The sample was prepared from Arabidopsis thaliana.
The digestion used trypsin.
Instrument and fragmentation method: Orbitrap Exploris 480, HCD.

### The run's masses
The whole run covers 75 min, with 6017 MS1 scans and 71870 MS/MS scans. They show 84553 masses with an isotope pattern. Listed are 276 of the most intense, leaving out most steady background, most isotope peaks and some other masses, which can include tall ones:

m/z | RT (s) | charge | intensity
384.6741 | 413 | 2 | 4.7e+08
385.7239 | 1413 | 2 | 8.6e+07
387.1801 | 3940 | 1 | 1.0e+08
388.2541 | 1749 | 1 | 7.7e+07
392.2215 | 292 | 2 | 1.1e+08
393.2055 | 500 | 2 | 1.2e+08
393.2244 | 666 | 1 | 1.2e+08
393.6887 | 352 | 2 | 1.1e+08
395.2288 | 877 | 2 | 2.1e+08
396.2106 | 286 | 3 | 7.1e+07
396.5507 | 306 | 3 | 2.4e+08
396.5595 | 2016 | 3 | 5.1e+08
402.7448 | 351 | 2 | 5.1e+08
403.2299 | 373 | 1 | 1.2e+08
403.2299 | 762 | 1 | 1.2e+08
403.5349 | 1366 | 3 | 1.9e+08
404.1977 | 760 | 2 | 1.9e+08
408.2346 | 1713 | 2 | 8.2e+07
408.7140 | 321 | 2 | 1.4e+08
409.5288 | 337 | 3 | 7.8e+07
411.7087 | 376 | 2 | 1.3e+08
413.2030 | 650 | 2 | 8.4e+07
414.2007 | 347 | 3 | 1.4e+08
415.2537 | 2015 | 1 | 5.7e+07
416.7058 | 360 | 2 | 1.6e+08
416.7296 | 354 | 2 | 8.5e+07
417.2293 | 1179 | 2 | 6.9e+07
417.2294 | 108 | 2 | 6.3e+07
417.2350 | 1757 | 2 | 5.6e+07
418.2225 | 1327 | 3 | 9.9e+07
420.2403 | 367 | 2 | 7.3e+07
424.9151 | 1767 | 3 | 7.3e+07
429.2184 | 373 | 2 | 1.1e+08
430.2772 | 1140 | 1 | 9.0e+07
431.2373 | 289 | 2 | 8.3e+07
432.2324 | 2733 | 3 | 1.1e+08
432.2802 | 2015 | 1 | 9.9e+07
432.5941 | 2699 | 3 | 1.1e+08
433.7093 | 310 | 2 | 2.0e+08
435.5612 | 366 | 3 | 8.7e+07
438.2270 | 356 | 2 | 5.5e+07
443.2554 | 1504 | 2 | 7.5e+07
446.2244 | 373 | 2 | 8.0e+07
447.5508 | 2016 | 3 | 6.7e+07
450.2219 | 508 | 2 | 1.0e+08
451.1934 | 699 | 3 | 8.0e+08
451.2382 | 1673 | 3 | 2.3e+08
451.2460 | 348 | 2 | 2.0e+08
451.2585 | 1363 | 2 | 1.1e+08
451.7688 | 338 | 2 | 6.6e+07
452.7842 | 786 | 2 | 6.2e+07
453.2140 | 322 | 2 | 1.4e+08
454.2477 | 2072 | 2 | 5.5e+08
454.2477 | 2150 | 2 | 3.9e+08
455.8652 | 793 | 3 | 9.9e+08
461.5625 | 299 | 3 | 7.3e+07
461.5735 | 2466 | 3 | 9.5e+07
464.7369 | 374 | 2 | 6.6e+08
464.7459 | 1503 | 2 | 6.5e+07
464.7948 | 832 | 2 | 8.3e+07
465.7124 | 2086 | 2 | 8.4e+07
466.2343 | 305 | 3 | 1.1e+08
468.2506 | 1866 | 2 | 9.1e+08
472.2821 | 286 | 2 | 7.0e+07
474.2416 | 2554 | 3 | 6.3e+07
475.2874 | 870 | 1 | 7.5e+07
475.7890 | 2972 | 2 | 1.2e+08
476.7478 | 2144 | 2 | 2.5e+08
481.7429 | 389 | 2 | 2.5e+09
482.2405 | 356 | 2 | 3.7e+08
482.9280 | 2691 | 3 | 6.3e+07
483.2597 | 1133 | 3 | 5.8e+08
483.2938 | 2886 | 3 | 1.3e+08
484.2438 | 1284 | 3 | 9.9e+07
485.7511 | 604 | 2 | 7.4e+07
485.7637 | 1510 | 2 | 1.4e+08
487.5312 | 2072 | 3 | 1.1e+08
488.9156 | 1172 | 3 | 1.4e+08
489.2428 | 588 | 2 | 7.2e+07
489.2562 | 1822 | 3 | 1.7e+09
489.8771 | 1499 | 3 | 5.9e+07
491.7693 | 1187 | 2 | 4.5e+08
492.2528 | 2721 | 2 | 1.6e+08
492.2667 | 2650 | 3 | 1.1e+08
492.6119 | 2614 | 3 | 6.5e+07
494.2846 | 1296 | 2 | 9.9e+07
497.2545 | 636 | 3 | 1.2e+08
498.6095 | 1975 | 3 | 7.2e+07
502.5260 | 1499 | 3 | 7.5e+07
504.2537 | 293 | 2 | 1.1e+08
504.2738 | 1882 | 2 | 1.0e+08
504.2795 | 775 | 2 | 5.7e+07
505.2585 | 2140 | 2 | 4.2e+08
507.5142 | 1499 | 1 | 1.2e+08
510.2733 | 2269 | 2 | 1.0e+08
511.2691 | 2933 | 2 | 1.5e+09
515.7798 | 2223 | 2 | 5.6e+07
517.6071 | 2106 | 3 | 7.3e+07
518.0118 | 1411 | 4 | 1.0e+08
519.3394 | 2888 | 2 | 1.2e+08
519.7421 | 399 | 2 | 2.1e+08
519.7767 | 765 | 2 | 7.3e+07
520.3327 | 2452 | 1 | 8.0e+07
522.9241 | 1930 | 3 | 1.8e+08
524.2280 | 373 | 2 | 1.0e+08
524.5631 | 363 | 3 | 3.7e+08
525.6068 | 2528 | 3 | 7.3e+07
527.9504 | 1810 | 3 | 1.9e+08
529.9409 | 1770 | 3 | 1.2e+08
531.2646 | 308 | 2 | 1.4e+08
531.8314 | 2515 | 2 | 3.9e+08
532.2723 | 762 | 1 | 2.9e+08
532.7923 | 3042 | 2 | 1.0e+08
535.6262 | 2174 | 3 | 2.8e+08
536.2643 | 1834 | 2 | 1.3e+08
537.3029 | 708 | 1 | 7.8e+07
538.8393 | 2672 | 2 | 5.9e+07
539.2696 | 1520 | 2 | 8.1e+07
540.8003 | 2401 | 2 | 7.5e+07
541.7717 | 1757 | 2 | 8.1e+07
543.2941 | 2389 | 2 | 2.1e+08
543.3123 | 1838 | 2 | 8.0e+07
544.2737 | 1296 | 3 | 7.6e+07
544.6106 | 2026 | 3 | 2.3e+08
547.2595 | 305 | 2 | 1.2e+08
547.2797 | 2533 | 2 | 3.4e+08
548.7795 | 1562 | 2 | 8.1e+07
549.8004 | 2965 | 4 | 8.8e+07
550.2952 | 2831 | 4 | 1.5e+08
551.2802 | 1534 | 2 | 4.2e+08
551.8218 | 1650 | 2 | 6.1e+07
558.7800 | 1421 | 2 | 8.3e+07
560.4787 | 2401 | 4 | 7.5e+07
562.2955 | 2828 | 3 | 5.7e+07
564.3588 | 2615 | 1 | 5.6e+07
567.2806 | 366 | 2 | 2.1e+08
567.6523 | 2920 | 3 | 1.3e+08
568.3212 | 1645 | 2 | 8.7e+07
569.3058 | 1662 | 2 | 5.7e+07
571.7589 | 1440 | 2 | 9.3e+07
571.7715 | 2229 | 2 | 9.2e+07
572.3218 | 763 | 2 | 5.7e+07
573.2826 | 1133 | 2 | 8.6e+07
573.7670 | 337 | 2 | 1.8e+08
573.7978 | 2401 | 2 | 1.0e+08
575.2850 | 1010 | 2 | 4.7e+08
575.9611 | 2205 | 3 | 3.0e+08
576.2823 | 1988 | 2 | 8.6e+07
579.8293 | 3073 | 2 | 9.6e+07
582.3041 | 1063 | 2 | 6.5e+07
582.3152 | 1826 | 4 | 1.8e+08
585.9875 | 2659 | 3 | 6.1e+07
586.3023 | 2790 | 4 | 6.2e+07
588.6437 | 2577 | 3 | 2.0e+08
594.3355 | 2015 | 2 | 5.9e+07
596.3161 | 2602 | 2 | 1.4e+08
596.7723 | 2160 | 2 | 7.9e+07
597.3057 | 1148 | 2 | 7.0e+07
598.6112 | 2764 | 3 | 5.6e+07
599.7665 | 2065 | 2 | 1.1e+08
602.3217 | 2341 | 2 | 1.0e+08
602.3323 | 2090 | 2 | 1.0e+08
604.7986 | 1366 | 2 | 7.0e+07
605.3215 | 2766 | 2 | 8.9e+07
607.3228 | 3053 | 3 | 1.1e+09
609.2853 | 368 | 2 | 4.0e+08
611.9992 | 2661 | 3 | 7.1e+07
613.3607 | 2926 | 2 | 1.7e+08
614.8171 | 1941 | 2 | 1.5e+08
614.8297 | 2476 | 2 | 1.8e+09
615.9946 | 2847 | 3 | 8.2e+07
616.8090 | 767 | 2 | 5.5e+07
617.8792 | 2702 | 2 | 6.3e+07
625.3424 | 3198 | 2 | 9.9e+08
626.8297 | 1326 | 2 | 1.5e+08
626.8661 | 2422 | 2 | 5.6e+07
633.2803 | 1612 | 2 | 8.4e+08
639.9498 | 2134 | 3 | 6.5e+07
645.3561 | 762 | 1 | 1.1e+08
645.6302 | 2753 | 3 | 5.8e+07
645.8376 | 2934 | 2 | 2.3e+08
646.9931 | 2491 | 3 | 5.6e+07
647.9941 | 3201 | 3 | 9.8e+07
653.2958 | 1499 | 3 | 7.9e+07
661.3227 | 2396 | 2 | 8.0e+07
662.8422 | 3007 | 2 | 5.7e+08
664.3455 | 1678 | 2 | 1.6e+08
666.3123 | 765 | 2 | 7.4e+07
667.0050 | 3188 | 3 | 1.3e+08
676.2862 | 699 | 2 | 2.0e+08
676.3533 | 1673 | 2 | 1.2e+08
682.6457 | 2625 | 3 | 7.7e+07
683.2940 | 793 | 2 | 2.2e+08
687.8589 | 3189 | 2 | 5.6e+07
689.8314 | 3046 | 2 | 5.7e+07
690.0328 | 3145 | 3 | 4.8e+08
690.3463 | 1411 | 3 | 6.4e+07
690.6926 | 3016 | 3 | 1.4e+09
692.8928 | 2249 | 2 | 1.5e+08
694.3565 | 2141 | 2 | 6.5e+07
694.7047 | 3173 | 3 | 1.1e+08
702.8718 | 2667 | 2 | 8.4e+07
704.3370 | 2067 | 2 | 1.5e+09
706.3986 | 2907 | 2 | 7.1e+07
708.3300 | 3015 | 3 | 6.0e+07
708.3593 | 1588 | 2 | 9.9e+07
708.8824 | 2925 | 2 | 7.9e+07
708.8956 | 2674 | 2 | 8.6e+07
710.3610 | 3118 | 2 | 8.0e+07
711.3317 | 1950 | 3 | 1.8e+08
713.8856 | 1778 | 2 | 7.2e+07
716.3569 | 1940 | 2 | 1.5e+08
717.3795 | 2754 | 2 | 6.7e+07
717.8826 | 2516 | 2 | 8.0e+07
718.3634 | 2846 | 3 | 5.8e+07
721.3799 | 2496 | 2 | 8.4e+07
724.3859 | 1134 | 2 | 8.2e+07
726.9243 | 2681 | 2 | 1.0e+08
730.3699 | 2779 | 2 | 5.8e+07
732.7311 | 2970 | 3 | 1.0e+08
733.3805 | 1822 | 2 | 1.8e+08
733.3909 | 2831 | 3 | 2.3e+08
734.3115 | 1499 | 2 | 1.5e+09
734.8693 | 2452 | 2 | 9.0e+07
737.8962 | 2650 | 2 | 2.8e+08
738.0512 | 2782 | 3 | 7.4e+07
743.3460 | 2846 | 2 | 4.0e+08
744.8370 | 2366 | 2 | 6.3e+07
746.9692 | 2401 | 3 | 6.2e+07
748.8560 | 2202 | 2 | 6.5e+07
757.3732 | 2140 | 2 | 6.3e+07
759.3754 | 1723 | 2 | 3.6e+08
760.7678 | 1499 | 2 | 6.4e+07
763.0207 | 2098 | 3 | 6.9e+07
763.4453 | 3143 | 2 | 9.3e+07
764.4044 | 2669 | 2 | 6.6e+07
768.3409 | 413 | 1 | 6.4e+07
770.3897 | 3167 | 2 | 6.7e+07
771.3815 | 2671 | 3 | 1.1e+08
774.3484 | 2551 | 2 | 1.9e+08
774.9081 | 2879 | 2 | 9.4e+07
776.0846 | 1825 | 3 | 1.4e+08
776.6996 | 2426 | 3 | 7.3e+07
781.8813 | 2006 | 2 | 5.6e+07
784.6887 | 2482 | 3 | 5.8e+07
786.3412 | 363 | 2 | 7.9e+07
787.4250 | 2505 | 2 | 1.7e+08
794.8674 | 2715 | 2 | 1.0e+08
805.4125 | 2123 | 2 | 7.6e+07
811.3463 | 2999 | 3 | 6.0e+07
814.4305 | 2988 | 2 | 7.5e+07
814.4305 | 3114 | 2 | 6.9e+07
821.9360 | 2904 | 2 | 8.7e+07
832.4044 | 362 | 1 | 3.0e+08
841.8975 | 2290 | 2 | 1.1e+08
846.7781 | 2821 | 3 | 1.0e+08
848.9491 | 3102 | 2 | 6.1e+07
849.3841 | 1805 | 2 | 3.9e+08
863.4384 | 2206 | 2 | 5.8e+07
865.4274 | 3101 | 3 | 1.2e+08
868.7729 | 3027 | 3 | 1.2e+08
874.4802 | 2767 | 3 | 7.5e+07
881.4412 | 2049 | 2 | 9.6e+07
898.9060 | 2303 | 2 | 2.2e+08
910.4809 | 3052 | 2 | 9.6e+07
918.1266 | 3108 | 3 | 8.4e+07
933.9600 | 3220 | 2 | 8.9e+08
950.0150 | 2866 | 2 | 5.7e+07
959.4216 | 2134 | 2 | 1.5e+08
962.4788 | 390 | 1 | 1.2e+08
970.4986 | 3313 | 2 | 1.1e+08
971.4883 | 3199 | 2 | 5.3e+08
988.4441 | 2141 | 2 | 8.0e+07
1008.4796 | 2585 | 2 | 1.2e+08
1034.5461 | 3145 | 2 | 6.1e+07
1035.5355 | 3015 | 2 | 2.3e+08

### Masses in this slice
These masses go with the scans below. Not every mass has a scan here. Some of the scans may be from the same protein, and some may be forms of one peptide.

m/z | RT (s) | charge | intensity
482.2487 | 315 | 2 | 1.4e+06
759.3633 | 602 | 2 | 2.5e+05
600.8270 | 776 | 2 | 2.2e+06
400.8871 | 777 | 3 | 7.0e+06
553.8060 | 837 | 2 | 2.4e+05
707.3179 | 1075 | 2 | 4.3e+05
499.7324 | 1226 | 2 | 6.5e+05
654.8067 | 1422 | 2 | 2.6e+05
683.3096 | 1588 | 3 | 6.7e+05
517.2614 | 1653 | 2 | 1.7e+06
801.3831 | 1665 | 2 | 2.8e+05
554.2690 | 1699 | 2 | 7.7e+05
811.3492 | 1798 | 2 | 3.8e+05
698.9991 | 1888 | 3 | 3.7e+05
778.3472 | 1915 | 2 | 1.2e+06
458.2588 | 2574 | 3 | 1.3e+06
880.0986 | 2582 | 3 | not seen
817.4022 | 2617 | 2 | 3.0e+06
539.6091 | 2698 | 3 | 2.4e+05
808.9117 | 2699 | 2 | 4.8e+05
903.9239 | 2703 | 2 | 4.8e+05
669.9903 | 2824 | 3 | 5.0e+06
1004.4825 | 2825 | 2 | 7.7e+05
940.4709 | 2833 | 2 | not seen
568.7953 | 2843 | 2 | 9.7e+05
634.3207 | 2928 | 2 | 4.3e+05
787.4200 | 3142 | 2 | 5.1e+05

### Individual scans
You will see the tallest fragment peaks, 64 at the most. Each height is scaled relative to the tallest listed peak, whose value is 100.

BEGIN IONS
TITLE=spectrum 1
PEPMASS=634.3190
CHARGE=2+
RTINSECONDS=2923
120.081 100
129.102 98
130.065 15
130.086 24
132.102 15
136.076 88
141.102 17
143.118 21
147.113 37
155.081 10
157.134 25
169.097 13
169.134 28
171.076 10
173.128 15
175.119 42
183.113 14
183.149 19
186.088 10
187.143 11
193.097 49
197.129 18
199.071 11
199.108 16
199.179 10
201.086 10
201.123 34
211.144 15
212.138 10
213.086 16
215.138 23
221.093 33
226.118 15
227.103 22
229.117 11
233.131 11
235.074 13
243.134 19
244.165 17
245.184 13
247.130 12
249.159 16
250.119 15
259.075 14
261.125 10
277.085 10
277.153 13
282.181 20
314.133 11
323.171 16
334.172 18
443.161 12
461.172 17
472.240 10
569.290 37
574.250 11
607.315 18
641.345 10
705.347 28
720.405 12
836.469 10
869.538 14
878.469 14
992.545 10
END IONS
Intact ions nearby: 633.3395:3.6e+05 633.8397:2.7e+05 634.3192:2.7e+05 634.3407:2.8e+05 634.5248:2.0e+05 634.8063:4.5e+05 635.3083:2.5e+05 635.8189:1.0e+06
Plausible peptides:
1) EM[+15.9949]LSAIFDVAR (prob. 95%)
Assigned peaks: 175.119 y1, 607.315 y5, 720.405 y6, 878.469 y8, 277.085 b2, 213.086 b2-CH4SO, 259.075 b2-H2O, 120.081 Imm-F

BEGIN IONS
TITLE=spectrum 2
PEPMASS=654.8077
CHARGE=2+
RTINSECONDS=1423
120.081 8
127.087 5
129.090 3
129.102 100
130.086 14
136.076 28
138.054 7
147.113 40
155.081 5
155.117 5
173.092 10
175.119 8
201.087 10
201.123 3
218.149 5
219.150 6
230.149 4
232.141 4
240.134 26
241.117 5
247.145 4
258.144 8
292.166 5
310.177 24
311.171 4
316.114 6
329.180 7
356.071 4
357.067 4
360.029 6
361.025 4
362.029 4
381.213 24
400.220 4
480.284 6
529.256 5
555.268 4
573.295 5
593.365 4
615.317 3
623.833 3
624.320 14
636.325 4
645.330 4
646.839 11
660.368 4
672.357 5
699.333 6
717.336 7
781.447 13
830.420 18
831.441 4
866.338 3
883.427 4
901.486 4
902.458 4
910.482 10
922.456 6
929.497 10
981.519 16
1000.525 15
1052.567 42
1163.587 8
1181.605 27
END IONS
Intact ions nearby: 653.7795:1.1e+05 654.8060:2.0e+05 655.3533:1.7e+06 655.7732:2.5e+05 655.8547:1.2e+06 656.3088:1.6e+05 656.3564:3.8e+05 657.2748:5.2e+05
Plausible peptides:
1) AEDADFTGGQVAK (prob. 99%)
Assigned peaks: 147.113 y1, 218.149 y2, 660.368 y7, 922.456 y9, 201.087 b2, 316.114 b3, 129.102 y1-H2O, 130.086 y1-NH3, 201.123 y2-NH3, 173.092 a2, 120.081 Imm-F
Apparently also in the isolation window: KEAAESTLVAYK (2+), giving 258.144 b2, 310.177 y2, 329.180 b3, 381.213 y3, 400.220 b4, 480.284 y4, 593.365 y5, 717.336 b7, 781.447 y7, 830.420 b8, 910.482 y8, 929.497 b9, 981.519 y9, 1000.525 b10, 1052.567 y10, 1163.587 b11, 1181.605 y11

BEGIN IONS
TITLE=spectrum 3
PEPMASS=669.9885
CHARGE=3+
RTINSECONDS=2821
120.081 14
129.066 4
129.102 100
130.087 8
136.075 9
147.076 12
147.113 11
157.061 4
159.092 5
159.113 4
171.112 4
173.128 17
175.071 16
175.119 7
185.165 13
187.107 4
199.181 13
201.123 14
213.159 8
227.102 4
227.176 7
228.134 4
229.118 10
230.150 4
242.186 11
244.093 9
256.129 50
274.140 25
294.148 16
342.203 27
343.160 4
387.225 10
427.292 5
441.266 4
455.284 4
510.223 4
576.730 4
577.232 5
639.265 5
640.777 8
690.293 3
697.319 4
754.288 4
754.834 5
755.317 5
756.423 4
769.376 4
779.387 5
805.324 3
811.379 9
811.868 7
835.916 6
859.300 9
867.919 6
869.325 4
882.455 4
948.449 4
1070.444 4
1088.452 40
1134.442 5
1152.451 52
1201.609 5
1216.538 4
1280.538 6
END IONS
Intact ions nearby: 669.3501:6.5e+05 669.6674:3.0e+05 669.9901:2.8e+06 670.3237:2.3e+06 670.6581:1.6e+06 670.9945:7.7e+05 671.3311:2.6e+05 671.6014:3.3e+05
Plausible peptides:
1) SSVLIDIKPWDDETDM[+15.9949]K (prob. 98%)
Assigned peaks: 147.113 y1, 294.148 y2, 510.223 y4, 639.265 y5, 754.288 y6, 869.325 y7, 1152.451 y9, 576.730 y9++, 1280.538 y10, 640.777 y10++, 697.319 y11++, 754.834 y12++, 811.379 y13++, 867.919 y14++, 175.071 b2, 274.140 b3, 387.225 b4, 129.102 y1-H2O, 130.087 y1-NH3, 230.150 y2-CH4SO, 690.293 y6-CH4SO, 805.324 y7-CH4SO, 1088.452 y9-CH4SO, 1134.442 y9-H2O, 835.916 y14-CH4SO++, 157.061 b2-H2O, 256.129 b3-H2O, 147.076 a2, 342.203 int. LID, 455.284 int. LIDI, 159.092 Imm-W, 577.232 y9++ isotope

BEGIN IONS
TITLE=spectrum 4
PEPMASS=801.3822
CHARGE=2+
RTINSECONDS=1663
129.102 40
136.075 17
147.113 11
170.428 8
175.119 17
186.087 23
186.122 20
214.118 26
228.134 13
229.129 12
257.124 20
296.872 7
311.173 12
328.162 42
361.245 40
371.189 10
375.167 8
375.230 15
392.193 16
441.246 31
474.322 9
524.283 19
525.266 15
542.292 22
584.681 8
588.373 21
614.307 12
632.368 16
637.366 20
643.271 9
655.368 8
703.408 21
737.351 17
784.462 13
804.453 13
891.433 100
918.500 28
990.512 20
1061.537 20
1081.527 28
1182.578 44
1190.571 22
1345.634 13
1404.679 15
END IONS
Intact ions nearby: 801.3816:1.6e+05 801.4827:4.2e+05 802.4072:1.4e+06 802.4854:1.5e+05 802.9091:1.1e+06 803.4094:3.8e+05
Plausible peptides:
1) AGGAYTM[+31.9898]NTASAVTVR (prob. 90%)
Assigned peaks: 175.119 y1, 375.230 y3, 632.368 y6, 703.408 y7, 804.453 y8, 918.500 y9, 1081.527 y10, 1182.578 y11, 1345.634 y12, 737.351 y14++, 186.087 b3, 257.124 b4, 229.129 a4, 136.075 Imm-Y

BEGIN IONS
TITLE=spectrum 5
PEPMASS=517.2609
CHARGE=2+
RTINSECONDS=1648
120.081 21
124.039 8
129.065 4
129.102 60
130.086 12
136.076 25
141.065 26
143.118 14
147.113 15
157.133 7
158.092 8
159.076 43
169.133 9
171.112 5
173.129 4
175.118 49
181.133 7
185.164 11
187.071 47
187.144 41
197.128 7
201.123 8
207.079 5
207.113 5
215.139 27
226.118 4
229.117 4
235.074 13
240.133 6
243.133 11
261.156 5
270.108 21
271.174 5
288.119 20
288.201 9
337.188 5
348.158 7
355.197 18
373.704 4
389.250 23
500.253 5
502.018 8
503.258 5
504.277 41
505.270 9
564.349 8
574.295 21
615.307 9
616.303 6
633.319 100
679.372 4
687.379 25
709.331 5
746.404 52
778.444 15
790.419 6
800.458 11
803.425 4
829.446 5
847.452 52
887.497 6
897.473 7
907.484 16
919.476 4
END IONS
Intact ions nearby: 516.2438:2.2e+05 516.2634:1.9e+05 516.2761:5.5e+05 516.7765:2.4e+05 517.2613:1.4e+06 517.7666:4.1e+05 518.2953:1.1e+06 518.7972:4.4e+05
Plausible peptides:
1) GETLEDTIR (prob. 99%)
Assigned peaks: 175.118 y1, 288.201 y2, 389.250 y3, 504.277 y4, 633.319 y5, 746.404 y6, 373.704 y6++, 847.452 y7, 187.071 b2, 288.119 b3, 158.092 y1-NH3, 271.174 y2-NH3, 615.307 y5-H2O, 829.446 y7-H2O, 270.108 b3-H2O, 159.076 a2, 187.144 int. TL-CO, 197.128 int. TL-H2O, 215.139 int. TL, 243.133 int. LE

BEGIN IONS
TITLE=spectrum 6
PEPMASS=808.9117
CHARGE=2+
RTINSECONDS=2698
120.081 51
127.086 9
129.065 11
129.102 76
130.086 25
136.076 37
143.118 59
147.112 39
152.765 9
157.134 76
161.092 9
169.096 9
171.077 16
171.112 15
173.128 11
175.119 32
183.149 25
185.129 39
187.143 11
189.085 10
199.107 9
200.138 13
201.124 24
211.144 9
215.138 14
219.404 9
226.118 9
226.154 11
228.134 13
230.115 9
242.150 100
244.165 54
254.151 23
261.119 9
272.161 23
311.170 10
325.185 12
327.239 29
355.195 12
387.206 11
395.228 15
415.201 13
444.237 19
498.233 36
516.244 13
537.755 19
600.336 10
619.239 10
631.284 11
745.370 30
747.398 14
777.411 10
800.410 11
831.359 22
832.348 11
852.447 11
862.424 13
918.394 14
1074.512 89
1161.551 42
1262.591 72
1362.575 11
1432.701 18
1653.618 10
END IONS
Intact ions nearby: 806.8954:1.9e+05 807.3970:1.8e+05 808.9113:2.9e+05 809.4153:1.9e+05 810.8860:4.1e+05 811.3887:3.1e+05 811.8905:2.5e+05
Plausible peptides:
1) AIGITSPDDFGVAEPK (prob. 99%)
Assigned peaks: 147.112 y1, 244.165 y2, 444.237 y4, 600.336 y6, 747.398 y7, 862.424 y8, 537.755 y10++, 1161.551 y11, 1262.591 y12, 1432.701 y14, 185.129 b2, 242.150 b3, 1074.512 b11, 129.102 y1-H2O, 130.086 y1-NH3, 226.154 y2-H2O, 355.195 y3-H2O, 157.134 a2, 800.410 precursor-NH3++, 143.118 int. IG-CO, 161.092 int. TS-CO, 171.077 int. TS-H2O, 171.112 int. IG, 187.143 int. IT-CO, 189.085 int. TS, 215.138 int. IT, 228.134 int. GVA, 254.151 int. GIT-H2O, 272.161 int. GIT, 120.081 Imm-F

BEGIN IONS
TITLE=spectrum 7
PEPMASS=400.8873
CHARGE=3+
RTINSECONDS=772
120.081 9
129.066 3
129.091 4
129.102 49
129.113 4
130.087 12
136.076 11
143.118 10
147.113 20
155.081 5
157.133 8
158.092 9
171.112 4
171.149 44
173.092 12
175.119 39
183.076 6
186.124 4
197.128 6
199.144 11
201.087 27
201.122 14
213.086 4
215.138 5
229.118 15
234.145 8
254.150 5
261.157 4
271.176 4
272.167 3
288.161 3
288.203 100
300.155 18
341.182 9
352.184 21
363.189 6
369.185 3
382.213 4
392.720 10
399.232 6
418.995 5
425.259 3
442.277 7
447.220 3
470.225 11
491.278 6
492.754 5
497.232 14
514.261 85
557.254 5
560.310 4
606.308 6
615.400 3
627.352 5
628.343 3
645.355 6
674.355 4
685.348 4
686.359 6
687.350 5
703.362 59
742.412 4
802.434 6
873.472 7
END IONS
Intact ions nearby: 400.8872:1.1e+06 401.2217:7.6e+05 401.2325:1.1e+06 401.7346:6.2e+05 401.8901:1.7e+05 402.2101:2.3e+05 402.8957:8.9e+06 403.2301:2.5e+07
Plausible peptides:
1) VVEAVPDKESK (prob. 99%)
Assigned peaks: 147.113 y1, 234.145 y2, 363.189 y3, 491.278 y4, 606.308 y5, 703.362 y6, 352.184 y6++, 802.434 y7, 873.472 y8, 199.144 b2, 399.232 b4, 129.102 y1-H2O, 130.087 y1-NH3, 173.092 y3-H2O++, 685.348 y6-H2O, 392.720 y7-H2O++, 492.754 y9-H2O++, 171.149 a2, 300.155 int. VEA, 341.182 int. PDK, 470.225 int. PDKE, 557.254 int. PDKES

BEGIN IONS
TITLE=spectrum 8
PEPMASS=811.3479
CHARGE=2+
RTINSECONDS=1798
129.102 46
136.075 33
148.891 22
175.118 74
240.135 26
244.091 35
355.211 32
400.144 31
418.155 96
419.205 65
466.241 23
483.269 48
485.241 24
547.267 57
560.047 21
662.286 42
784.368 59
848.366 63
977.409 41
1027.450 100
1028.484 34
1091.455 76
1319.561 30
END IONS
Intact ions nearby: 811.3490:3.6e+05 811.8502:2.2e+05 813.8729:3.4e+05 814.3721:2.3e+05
Plausible peptides:
1) SSQDINEWDQPM[+15.9949]R (prob. 99%)
Assigned peaks: 175.118 y1, 419.205 y3, 547.267 y4, 662.286 y5, 848.366 y6, 977.409 y7, 1091.455 y8, 1319.561 y10, 418.155 b4, 483.269 y4-CH4SO, 784.368 y6-CH4SO, 1027.450 y8-CH4SO, 400.144 b4-H2O, 244.091 int. QD

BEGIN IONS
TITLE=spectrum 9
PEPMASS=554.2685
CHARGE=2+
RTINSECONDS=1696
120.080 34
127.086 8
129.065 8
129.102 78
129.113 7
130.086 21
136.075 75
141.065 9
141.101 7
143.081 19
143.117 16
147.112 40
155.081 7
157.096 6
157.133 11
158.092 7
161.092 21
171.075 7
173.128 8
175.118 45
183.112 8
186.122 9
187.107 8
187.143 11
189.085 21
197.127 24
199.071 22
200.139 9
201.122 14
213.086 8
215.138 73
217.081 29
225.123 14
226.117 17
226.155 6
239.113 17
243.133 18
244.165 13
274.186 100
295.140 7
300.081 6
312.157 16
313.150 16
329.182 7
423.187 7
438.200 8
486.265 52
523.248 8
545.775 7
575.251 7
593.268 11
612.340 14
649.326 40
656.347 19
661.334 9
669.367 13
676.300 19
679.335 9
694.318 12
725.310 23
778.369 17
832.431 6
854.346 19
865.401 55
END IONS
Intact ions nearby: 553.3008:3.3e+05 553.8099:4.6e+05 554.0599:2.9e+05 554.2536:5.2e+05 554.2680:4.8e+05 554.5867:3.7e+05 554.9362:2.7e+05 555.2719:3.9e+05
Plausible peptides:
1) ELSEYPDVR (prob. 99%)
Assigned peaks: 175.118 y1, 274.186 y2, 486.265 y4, 649.326 y5, 778.369 y6, 865.401 y7, 243.133 b2, 158.092 y1-NH3, 225.123 b2-H2O, 312.157 b3-H2O, 215.138 a2, 173.128 int. LS-CO, 183.112 int. LS-H2O, 189.085 int. SE-CO, 199.071 int. SE-H2O, 201.122 int. LS, 213.086 int. PD, 217.081 int. SE, 129.113 Imm-R, 136.075 Imm-Y

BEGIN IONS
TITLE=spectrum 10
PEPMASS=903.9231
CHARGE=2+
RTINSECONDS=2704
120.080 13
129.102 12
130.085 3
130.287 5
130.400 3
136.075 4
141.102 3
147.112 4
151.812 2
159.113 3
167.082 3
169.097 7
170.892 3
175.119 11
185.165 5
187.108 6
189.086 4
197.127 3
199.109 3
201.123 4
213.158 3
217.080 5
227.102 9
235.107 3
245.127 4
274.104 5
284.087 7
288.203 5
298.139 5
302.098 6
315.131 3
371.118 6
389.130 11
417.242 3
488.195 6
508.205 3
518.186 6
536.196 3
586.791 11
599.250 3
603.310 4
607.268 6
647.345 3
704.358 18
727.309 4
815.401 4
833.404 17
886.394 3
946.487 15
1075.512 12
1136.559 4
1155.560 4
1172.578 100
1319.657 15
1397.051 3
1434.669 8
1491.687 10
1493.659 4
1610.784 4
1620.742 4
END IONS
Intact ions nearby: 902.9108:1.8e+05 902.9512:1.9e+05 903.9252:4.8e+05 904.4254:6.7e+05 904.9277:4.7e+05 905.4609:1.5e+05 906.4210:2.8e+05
Plausible peptides:
1) VSEGDFPEIEGTEELR (prob. 99%)
Assigned peaks: 175.119 y1, 288.203 y2, 417.242 y3, 647.345 y5, 704.358 y6, 833.404 y7, 946.487 y8, 1075.512 y9, 1172.578 y10, 586.791 y10++, 1319.657 y11, 1434.669 y12, 1491.687 y13, 1620.742 y14, 187.108 b2, 488.195 b5, 815.401 y7-H2O, 1155.560 y10-NH3, 169.097 b2-H2O, 298.139 b3-H2O, 159.113 a2, 189.086 int. SE-CO, 199.109 int. PE-CO, 217.080 int. SE, 227.102 int. PE, 245.127 int. FP, 274.104 int. SEG, 284.087 int. EGD-H2O, 302.098 int. EGD, 389.130 int. SEGD, 120.080 Imm-F

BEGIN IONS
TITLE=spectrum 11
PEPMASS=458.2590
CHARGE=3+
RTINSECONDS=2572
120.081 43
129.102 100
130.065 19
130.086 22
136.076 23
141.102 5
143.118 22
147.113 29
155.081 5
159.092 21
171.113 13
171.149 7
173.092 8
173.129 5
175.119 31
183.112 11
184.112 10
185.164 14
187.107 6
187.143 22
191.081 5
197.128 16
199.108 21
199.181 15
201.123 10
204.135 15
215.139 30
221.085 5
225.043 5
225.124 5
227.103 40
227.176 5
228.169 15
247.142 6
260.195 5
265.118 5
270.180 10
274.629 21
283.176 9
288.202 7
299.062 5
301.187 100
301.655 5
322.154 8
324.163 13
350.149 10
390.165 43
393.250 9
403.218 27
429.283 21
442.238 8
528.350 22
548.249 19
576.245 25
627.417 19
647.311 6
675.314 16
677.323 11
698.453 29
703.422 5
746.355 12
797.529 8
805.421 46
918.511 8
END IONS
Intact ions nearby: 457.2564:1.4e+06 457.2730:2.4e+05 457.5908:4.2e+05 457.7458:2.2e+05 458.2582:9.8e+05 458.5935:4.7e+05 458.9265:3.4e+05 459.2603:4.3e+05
Plausible peptides:
1) PEYWVAVVKPGK (prob. 99%)
Assigned peaks: 147.113 y1, 204.135 y2, 301.187 y3, 429.283 y4, 528.350 y5, 627.417 y6, 698.453 y7, 797.529 y8, 227.103 b2, 390.165 b3, 576.245 b4, 675.314 b5, 746.355 b6, 129.102 y1-H2O, 130.086 y1-NH3, 187.107 y2-NH3, 283.176 y3-H2O, 199.108 a2, 548.249 a4, 143.118 int. VA-CO, 155.081 int. PG, 171.113 int. VA, 228.169 int. VK, 270.180 int. VAV, 322.154 int. YW-CO, 350.149 int. YW, 136.076 Imm-Y, 159.092 Imm-W

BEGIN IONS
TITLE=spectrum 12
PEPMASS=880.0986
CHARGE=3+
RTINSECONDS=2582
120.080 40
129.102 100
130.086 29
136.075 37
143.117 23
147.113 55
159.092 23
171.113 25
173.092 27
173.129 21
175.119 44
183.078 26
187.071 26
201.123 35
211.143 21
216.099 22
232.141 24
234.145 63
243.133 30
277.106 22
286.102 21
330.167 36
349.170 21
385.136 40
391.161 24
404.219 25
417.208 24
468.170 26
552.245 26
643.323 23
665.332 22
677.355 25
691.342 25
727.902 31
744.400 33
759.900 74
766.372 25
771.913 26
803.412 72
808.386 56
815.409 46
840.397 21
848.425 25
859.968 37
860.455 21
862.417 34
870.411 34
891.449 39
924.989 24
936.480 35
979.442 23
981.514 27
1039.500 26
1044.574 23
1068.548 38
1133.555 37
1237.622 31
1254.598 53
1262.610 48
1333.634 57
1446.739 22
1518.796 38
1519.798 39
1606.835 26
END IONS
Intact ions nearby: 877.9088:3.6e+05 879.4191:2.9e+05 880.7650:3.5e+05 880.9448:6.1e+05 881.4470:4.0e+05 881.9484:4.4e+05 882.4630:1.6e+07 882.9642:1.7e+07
Plausible peptides:
1) EADSTSSLEISPALDSVKPM[+15.9949]GSSVSK (prob. 90%)
Assigned peaks: 147.113 y1, 234.145 y2, 808.386 y8, 936.480 y9, 1237.622 y12, 1518.796 y15, 759.900 y15++, 803.412 y16++, 859.968 y17++, 129.102 y1-H2O, 130.086 y1-NH3, 727.902 y15-CH4SO++, 183.078 b2-H2O, 385.136 b4-H2O, 173.092 a2, 330.167 int. SLE, 1519.798 y15 isotope
Apparently also in the isolation window: VSAGLAENQSLSEAWAK (2+), giving 691.342 y6, 1133.555 y10, 1262.610 y11, 1333.634 y12

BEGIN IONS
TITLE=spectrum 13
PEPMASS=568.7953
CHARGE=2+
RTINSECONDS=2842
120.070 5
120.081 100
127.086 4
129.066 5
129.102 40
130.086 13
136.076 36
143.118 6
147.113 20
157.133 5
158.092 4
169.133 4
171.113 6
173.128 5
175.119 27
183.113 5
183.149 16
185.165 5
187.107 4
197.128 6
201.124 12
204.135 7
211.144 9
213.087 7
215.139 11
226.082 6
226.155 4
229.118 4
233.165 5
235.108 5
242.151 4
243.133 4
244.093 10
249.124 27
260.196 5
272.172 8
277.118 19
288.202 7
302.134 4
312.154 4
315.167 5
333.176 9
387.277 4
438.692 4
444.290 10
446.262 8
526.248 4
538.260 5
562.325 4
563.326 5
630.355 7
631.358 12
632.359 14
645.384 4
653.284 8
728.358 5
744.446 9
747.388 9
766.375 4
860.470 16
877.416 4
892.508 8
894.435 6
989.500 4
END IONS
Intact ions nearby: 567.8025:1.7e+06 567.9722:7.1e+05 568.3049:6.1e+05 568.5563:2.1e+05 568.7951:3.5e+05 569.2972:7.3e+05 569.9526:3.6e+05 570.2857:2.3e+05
Plausible peptides:
1) FELSDVIEGK (prob. 95%)
Assigned peaks: 147.113 y1, 204.135 y2, 333.176 y3, 446.262 y4, 747.388 y7, 860.470 y8, 989.500 y9, 277.118 b2, 129.102 y1-H2O, 130.086 y1-NH3, 187.107 y2-NH3, 315.167 y3-H2O, 249.124 a2, 302.134 int. SDV, 120.081 Imm-F

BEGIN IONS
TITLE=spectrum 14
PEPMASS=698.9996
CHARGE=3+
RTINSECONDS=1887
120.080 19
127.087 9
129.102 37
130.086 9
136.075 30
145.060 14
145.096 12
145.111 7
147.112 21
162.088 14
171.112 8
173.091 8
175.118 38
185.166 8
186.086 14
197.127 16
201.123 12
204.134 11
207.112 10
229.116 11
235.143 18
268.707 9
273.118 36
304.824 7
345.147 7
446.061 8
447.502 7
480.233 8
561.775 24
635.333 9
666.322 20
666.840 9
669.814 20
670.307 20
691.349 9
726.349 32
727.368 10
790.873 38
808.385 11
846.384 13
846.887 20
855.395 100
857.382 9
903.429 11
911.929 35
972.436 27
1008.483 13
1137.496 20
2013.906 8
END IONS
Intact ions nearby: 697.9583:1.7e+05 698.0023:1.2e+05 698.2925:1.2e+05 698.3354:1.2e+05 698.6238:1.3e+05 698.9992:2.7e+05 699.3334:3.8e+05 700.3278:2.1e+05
Plausible peptides:
1) SGQIEELTDYHRPYGSSR (prob. 99%)
Assigned peaks: 175.118 y1, 666.322 y6, 561.775 y9++, 669.814 y11++, 726.349 y12++, 790.873 y13++, 855.395 y14++, 911.929 y15++, 145.060 b2, 273.118 b3, 846.384 y14-H2O++, 846.887 y14-NH3++, 903.429 y15-NH3++, 186.086 int. GQ, 136.075 Imm-Y

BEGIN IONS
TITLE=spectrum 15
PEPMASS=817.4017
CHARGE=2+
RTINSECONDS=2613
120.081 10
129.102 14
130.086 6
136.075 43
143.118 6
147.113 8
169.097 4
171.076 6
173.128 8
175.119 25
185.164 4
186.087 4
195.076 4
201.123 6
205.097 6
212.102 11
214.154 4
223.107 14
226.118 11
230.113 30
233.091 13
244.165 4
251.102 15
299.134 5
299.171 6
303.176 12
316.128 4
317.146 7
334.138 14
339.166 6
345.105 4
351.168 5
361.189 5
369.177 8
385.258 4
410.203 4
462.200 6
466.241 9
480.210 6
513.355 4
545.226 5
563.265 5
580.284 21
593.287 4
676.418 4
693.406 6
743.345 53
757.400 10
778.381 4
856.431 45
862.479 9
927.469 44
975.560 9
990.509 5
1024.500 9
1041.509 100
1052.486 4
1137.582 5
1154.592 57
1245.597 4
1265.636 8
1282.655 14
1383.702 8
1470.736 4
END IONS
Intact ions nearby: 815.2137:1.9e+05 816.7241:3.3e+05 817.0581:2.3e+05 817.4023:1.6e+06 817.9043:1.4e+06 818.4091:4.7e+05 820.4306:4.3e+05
Plausible peptides:
1) YSTQLNALYNYGAR (prob. 99%)
Assigned peaks: 175.119 y1, 303.176 y3, 466.241 y4, 580.284 y5, 743.345 y6, 856.431 y7, 927.469 y8, 1041.509 y9, 1154.592 y10, 1282.655 y11, 1383.702 y12, 1470.736 y13, 251.102 b2, 480.210 b4, 593.287 b5, 778.381 b7, 1137.582 y10-NH3, 1265.636 y11-NH3, 233.091 b2-H2O, 334.138 b3-H2O, 462.200 b4-H2O, 223.107 a2, 186.087 int. NA, 212.102 int. TQ-H2O, 230.113 int. TQ, 299.134 int. STQ-H2O, 299.171 int. LNA, 317.146 int. STQ, 136.075 Imm-Y

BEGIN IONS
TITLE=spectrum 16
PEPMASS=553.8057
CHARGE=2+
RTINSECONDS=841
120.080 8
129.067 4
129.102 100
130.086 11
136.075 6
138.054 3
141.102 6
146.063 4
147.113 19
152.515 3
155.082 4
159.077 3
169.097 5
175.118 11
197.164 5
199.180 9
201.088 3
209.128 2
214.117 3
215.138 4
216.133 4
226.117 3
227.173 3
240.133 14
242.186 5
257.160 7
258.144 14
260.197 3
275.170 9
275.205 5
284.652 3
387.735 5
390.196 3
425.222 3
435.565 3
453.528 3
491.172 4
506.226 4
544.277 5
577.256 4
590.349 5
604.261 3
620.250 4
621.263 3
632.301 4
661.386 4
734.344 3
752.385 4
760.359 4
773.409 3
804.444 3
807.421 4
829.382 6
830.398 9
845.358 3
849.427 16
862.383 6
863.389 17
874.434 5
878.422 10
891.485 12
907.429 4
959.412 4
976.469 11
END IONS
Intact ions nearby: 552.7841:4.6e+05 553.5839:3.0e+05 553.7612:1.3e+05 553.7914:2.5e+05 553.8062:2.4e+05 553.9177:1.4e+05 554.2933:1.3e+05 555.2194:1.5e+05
Plausible peptides:
1) KSSSQSEILK (prob. 99%)
Assigned peaks: 147.113 y1, 260.197 y2, 804.444 y7, 891.485 y8, 216.133 b2, 390.196 b4, 129.102 y1-H2O, 130.086 y1-NH3, 242.186 y2-H2O, 830.398 b8-NH3, 275.170 a3

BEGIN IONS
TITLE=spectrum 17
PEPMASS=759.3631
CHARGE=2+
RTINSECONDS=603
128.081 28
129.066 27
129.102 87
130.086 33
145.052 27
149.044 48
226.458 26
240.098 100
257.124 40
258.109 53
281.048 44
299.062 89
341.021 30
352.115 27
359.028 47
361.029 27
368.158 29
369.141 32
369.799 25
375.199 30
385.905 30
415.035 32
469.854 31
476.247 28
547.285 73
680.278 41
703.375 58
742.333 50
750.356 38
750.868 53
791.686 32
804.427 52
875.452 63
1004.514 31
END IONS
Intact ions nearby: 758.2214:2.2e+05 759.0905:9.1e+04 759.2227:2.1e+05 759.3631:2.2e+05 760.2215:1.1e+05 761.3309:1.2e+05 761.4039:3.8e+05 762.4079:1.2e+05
Plausible peptides:
1) QQEQEATGVATNNK (prob. 99%)
Assigned peaks: 375.199 y3, 476.247 y4, 547.285 y5, 703.375 y7, 804.427 y8, 875.452 y9, 1004.514 y10, 257.124 b2, 129.102 y1-H2O, 130.086 y1-NH3, 240.098 b2-NH3, 368.158 b3-H2O, 369.141 b3-NH3, 750.356 precursor-H2O++, 258.109 int. QE

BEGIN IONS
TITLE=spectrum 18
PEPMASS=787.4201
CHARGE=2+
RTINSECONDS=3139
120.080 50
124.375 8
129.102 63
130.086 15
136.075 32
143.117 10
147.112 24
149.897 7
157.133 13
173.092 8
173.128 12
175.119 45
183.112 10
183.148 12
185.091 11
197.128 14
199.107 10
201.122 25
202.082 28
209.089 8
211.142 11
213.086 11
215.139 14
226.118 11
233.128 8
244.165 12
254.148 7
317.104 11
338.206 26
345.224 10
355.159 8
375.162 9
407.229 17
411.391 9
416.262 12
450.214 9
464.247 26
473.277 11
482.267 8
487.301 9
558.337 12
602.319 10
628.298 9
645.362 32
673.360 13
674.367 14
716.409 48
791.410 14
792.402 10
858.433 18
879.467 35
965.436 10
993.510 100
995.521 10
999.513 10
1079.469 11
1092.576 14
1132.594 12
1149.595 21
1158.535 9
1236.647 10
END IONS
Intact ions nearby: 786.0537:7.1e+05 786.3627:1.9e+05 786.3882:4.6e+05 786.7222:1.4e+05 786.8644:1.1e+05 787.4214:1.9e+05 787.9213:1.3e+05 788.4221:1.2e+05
Plausible peptides:
1) [-17.0265]-QILSGVNYASAAAGIR (prob. 99%)
Assigned peaks: 175.119 y1, 345.224 y3, 416.262 y4, 487.301 y5, 558.337 y6, 645.362 y7, 716.409 y8, 879.467 y9, 993.510 y10, 1092.576 y11, 1149.595 y12, 1236.647 y13, 338.206 b3, 482.267 b5, 858.433 b8, 1132.594 y12-NH3, 407.229 b4-H2O, 464.247 b5-H2O, 197.128 a2, 173.128 int. LS-CO, 183.112 int. LS-H2O, 201.122 int. LS, 136.075 Imm-Y

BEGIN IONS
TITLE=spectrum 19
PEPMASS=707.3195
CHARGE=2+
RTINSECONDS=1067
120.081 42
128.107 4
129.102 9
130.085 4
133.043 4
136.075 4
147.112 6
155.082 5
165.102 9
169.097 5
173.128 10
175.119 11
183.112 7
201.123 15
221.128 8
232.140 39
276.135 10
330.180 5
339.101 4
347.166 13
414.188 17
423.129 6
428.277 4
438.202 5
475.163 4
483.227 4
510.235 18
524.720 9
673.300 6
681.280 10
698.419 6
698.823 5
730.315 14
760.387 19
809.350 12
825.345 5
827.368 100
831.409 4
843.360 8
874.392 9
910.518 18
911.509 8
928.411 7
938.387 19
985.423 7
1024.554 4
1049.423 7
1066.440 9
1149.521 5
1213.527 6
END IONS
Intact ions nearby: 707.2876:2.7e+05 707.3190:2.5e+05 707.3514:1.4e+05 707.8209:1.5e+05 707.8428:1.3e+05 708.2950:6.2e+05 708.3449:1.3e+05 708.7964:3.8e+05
Plausible peptides:
1) VTFQEQENGM[+15.9949]SK (prob. 99%)
Assigned peaks: 147.112 y1, 438.202 y4, 681.280 y6, 809.350 y7, 938.387 y8, 1066.440 y9, 1213.527 y10, 201.123 b2, 129.102 y1-H2O, 130.085 y1-NH3, 874.392 y8-CH4SO, 1049.423 y9-NH3, 524.720 y9-H2O++, 1149.521 y10-CH4SO, 183.112 b2-H2O, 330.180 b3-H2O, 173.128 a2, 120.081 Imm-F

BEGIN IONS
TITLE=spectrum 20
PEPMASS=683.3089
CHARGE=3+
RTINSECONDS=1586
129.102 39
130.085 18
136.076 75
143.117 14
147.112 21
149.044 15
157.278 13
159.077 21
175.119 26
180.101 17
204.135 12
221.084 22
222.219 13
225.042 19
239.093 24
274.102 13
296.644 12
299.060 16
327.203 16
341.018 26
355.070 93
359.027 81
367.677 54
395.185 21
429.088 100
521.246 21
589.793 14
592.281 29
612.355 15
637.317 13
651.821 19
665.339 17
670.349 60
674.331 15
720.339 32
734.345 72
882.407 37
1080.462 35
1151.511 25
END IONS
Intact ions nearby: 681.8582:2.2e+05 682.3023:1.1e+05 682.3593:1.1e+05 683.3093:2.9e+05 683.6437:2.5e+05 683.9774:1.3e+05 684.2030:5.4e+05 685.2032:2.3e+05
Plausible peptides:
1) RSYNAQSASDAYPM[+15.9949]DISR (prob. 90%)
Assigned peaks: 175.119 y1, 734.345 y6, 367.677 y6++, 521.246 b4, 592.281 b5, 296.644 b5++, 720.339 b6, 1080.462 b10, 1151.511 b11, 670.349 y6-CH4SO, 395.185 b7-H2O++, 274.102 int. ASD, 136.076 Imm-Y

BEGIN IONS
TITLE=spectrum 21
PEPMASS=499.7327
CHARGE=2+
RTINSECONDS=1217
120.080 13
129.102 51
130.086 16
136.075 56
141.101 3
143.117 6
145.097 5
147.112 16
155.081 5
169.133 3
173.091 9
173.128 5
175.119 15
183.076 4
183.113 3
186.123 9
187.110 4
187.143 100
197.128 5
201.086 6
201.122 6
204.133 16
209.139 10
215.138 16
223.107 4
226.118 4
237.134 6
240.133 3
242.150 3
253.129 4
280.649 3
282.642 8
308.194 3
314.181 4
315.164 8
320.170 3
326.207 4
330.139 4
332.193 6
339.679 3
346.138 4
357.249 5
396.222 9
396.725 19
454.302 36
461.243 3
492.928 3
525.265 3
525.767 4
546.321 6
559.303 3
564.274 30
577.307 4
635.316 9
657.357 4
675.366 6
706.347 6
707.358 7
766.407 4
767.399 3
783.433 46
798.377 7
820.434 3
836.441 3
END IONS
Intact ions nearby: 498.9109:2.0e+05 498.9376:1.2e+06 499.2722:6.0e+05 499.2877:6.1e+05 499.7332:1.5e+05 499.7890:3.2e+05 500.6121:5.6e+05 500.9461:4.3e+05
Plausible peptides:
1) EAYAPYER (prob. 95%)
Assigned peaks: 175.119 y1, 564.274 y4, 282.642 y4++, 635.316 y5, 798.377 y6, 201.086 b2, 183.076 b2-H2O, 346.138 b3-H2O, 173.091 a2, 136.075 Imm-Y

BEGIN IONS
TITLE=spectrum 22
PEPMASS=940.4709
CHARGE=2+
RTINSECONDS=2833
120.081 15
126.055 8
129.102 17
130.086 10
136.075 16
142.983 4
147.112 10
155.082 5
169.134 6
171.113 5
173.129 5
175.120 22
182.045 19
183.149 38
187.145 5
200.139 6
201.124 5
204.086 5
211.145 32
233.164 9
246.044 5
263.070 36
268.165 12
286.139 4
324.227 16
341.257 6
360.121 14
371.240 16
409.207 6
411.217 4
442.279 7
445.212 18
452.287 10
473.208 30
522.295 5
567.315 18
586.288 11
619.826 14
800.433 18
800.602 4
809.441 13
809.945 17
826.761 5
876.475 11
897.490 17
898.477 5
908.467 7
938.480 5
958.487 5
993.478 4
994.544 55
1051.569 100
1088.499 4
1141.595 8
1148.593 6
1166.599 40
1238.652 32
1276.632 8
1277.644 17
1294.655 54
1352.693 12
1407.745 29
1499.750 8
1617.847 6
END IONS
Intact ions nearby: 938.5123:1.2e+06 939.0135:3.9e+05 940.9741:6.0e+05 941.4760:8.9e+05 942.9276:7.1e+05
Plausible peptides:
1) DM[+15.9949]PLLQDGPPPGGFAPVR (prob. 99%)
Assigned peaks: 175.120 y1, 371.240 y3, 442.279 y4, 800.433 y8, 897.490 y9, 994.544 y10, 1051.569 y11, 1166.599 y12, 1294.655 y13, 1407.745 y14, 1617.847 y16, 809.441 y16++, 263.070 b2, 360.121 b3, 473.208 b4, 586.288 b5, 1148.593 y12-H2O, 1276.632 y13-H2O, 1277.644 y13-NH3, 409.207 b4-CH4SO, 522.295 b5-CH4SO, 445.212 a4, 183.149 int. PL-CO, 211.145 int. PL, 324.227 int. PLL, 452.287 int. PLLQ, 567.315 int. PLLQD, 120.081 Imm-F, 809.945 y16++ isotope
Apparently also in the isolation window: GPIIFNPPQSAADVAQVR (2+), giving 155.082 b2, 268.165 b3, 1141.595 y11, 1238.652 y12, 1352.693 y13

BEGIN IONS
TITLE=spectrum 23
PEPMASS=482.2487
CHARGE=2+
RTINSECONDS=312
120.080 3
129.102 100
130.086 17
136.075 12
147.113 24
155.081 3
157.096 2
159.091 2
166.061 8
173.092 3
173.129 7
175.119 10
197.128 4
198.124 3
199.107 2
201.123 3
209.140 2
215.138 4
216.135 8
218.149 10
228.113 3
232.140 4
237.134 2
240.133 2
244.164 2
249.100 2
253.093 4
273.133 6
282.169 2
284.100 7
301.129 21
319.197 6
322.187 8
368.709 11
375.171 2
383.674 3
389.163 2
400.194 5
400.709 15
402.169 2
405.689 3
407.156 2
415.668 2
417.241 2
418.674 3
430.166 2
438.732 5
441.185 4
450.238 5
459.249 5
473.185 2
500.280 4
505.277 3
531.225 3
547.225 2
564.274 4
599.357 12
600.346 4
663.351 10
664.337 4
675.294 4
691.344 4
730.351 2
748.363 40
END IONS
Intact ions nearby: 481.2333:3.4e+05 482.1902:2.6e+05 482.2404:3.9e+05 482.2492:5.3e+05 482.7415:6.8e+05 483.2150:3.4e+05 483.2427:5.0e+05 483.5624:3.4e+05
Plausible peptides:
1) SKGGEWTAK (prob. 99%)
Assigned peaks: 147.113 y1, 218.149 y2, 319.197 y3, 505.277 y4, 691.344 y6, 748.363 y7, 438.732 y8++, 216.135 b2, 129.102 y1-H2O, 130.086 y1-NH3, 201.123 y2-NH3, 730.351 y7-H2O, 198.124 b2-H2O, 199.107 b2-NH3, 400.194 b8-H2O++, 159.091 Imm-W

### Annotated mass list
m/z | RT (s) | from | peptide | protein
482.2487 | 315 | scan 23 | SKGGEWTAK | RPP3B
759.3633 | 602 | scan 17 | QQEQEATGVATNNK | Expressed protein (O80780)
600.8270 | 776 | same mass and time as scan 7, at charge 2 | VVEAVPDKESK | hypothetical protein (A0A7G2EK93)
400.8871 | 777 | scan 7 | VVEAVPDKESK | hypothetical protein (A0A7G2EK93)
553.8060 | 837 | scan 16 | KSSSQSEILK | PYRB
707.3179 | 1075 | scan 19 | VTFQEQENGM[+15.9949]SK | SEC24A
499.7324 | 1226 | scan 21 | EAYAPYER | MDAR5
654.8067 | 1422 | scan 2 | AEDADFTGGQVAK | Expressed protein (O80780)
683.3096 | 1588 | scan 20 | RSYNAQSASDAYPM[+15.9949]DISR | At1g29670
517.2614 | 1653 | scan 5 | GETLEDTIR | PYRB
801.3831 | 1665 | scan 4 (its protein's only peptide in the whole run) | AGGAYTM[+31.9898]NTASAVTVR | RPL37AB (or a close relative) (rests on one peptide)
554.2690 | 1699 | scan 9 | ELSEYPDVR | CRR6
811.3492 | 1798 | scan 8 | SSQDINEWDQPM[+15.9949]R | Uncharacterized protein (A0A5S9YAR6)
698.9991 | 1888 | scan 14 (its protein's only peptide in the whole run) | SGQIEELTDYHRPYGSSR | PPH1 (rests on one peptide)
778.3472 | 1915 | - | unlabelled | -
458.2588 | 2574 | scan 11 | PEYWVAVVKPGK | rpl16
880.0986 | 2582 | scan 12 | EADSTSSLEISPALDSVKPM[+15.9949]GSSVSK | Expressed protein (O80780)
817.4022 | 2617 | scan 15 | YSTQLNALYNYGAR | At1g29670
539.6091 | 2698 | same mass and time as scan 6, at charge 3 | AIGITSPDDFGVAEPK | CRR6
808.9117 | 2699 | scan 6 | AIGITSPDDFGVAEPK | CRR6
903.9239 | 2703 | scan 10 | VSEGDFPEIEGTEELR | hypothetical protein (A0A7G2EK93)
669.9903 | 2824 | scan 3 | SSVLIDIKPWDDETDM[+15.9949]K | At1g30230
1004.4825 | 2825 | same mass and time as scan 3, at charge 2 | SSVLIDIKPWDDETDM[+15.9949]K | At1g30230
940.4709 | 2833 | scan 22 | DM[+15.9949]PLLQDGPPPGGFAPVR | At2g33220 (or a close relative)
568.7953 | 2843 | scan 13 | FELSDVIEGK | PYRB
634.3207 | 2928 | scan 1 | EM[+15.9949]LSAIFDVAR | PYRB
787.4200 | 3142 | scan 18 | [-17.0265]-QILSGVNYASAAAGIR | At1g29670

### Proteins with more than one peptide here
- Scans 1, 5, 13 and 16: 4 peptides of Aspartate carbamoyltransferase, chloroplastic (PYRB, P49077). These scans cover residues 82-91, 96-106, 113-122 and 167-175 of its 390 residues.
- Scans 2, 12 and 17: 3 peptides of Expressed protein (At2g34310, O80780). These scans cover residues 15-28, 83-95 and 131-156 of its 242 residues.
- Scans 6 and 9: 2 peptides of Protein CHLORORESPIRATORY REDUCTION 6, chloroplastic (CRR6, O82258). These scans cover residues 101-116 and 139-147 of its 246 residues.
- Scans 7 and 10: 2 peptides of hypothetical protein (AT9943_LOCUS10474, A0A7G2EK93). These scans cover residues 127-137 and 173-188 of its 674 residues.
- Scans 15, 18 and 20: 3 peptides of GDSL esterase/lipase At1g29670 (At1g29670, Q9C7N4). These scans cover residues 101-116, 200-213 and 342-359 of its 363 residues.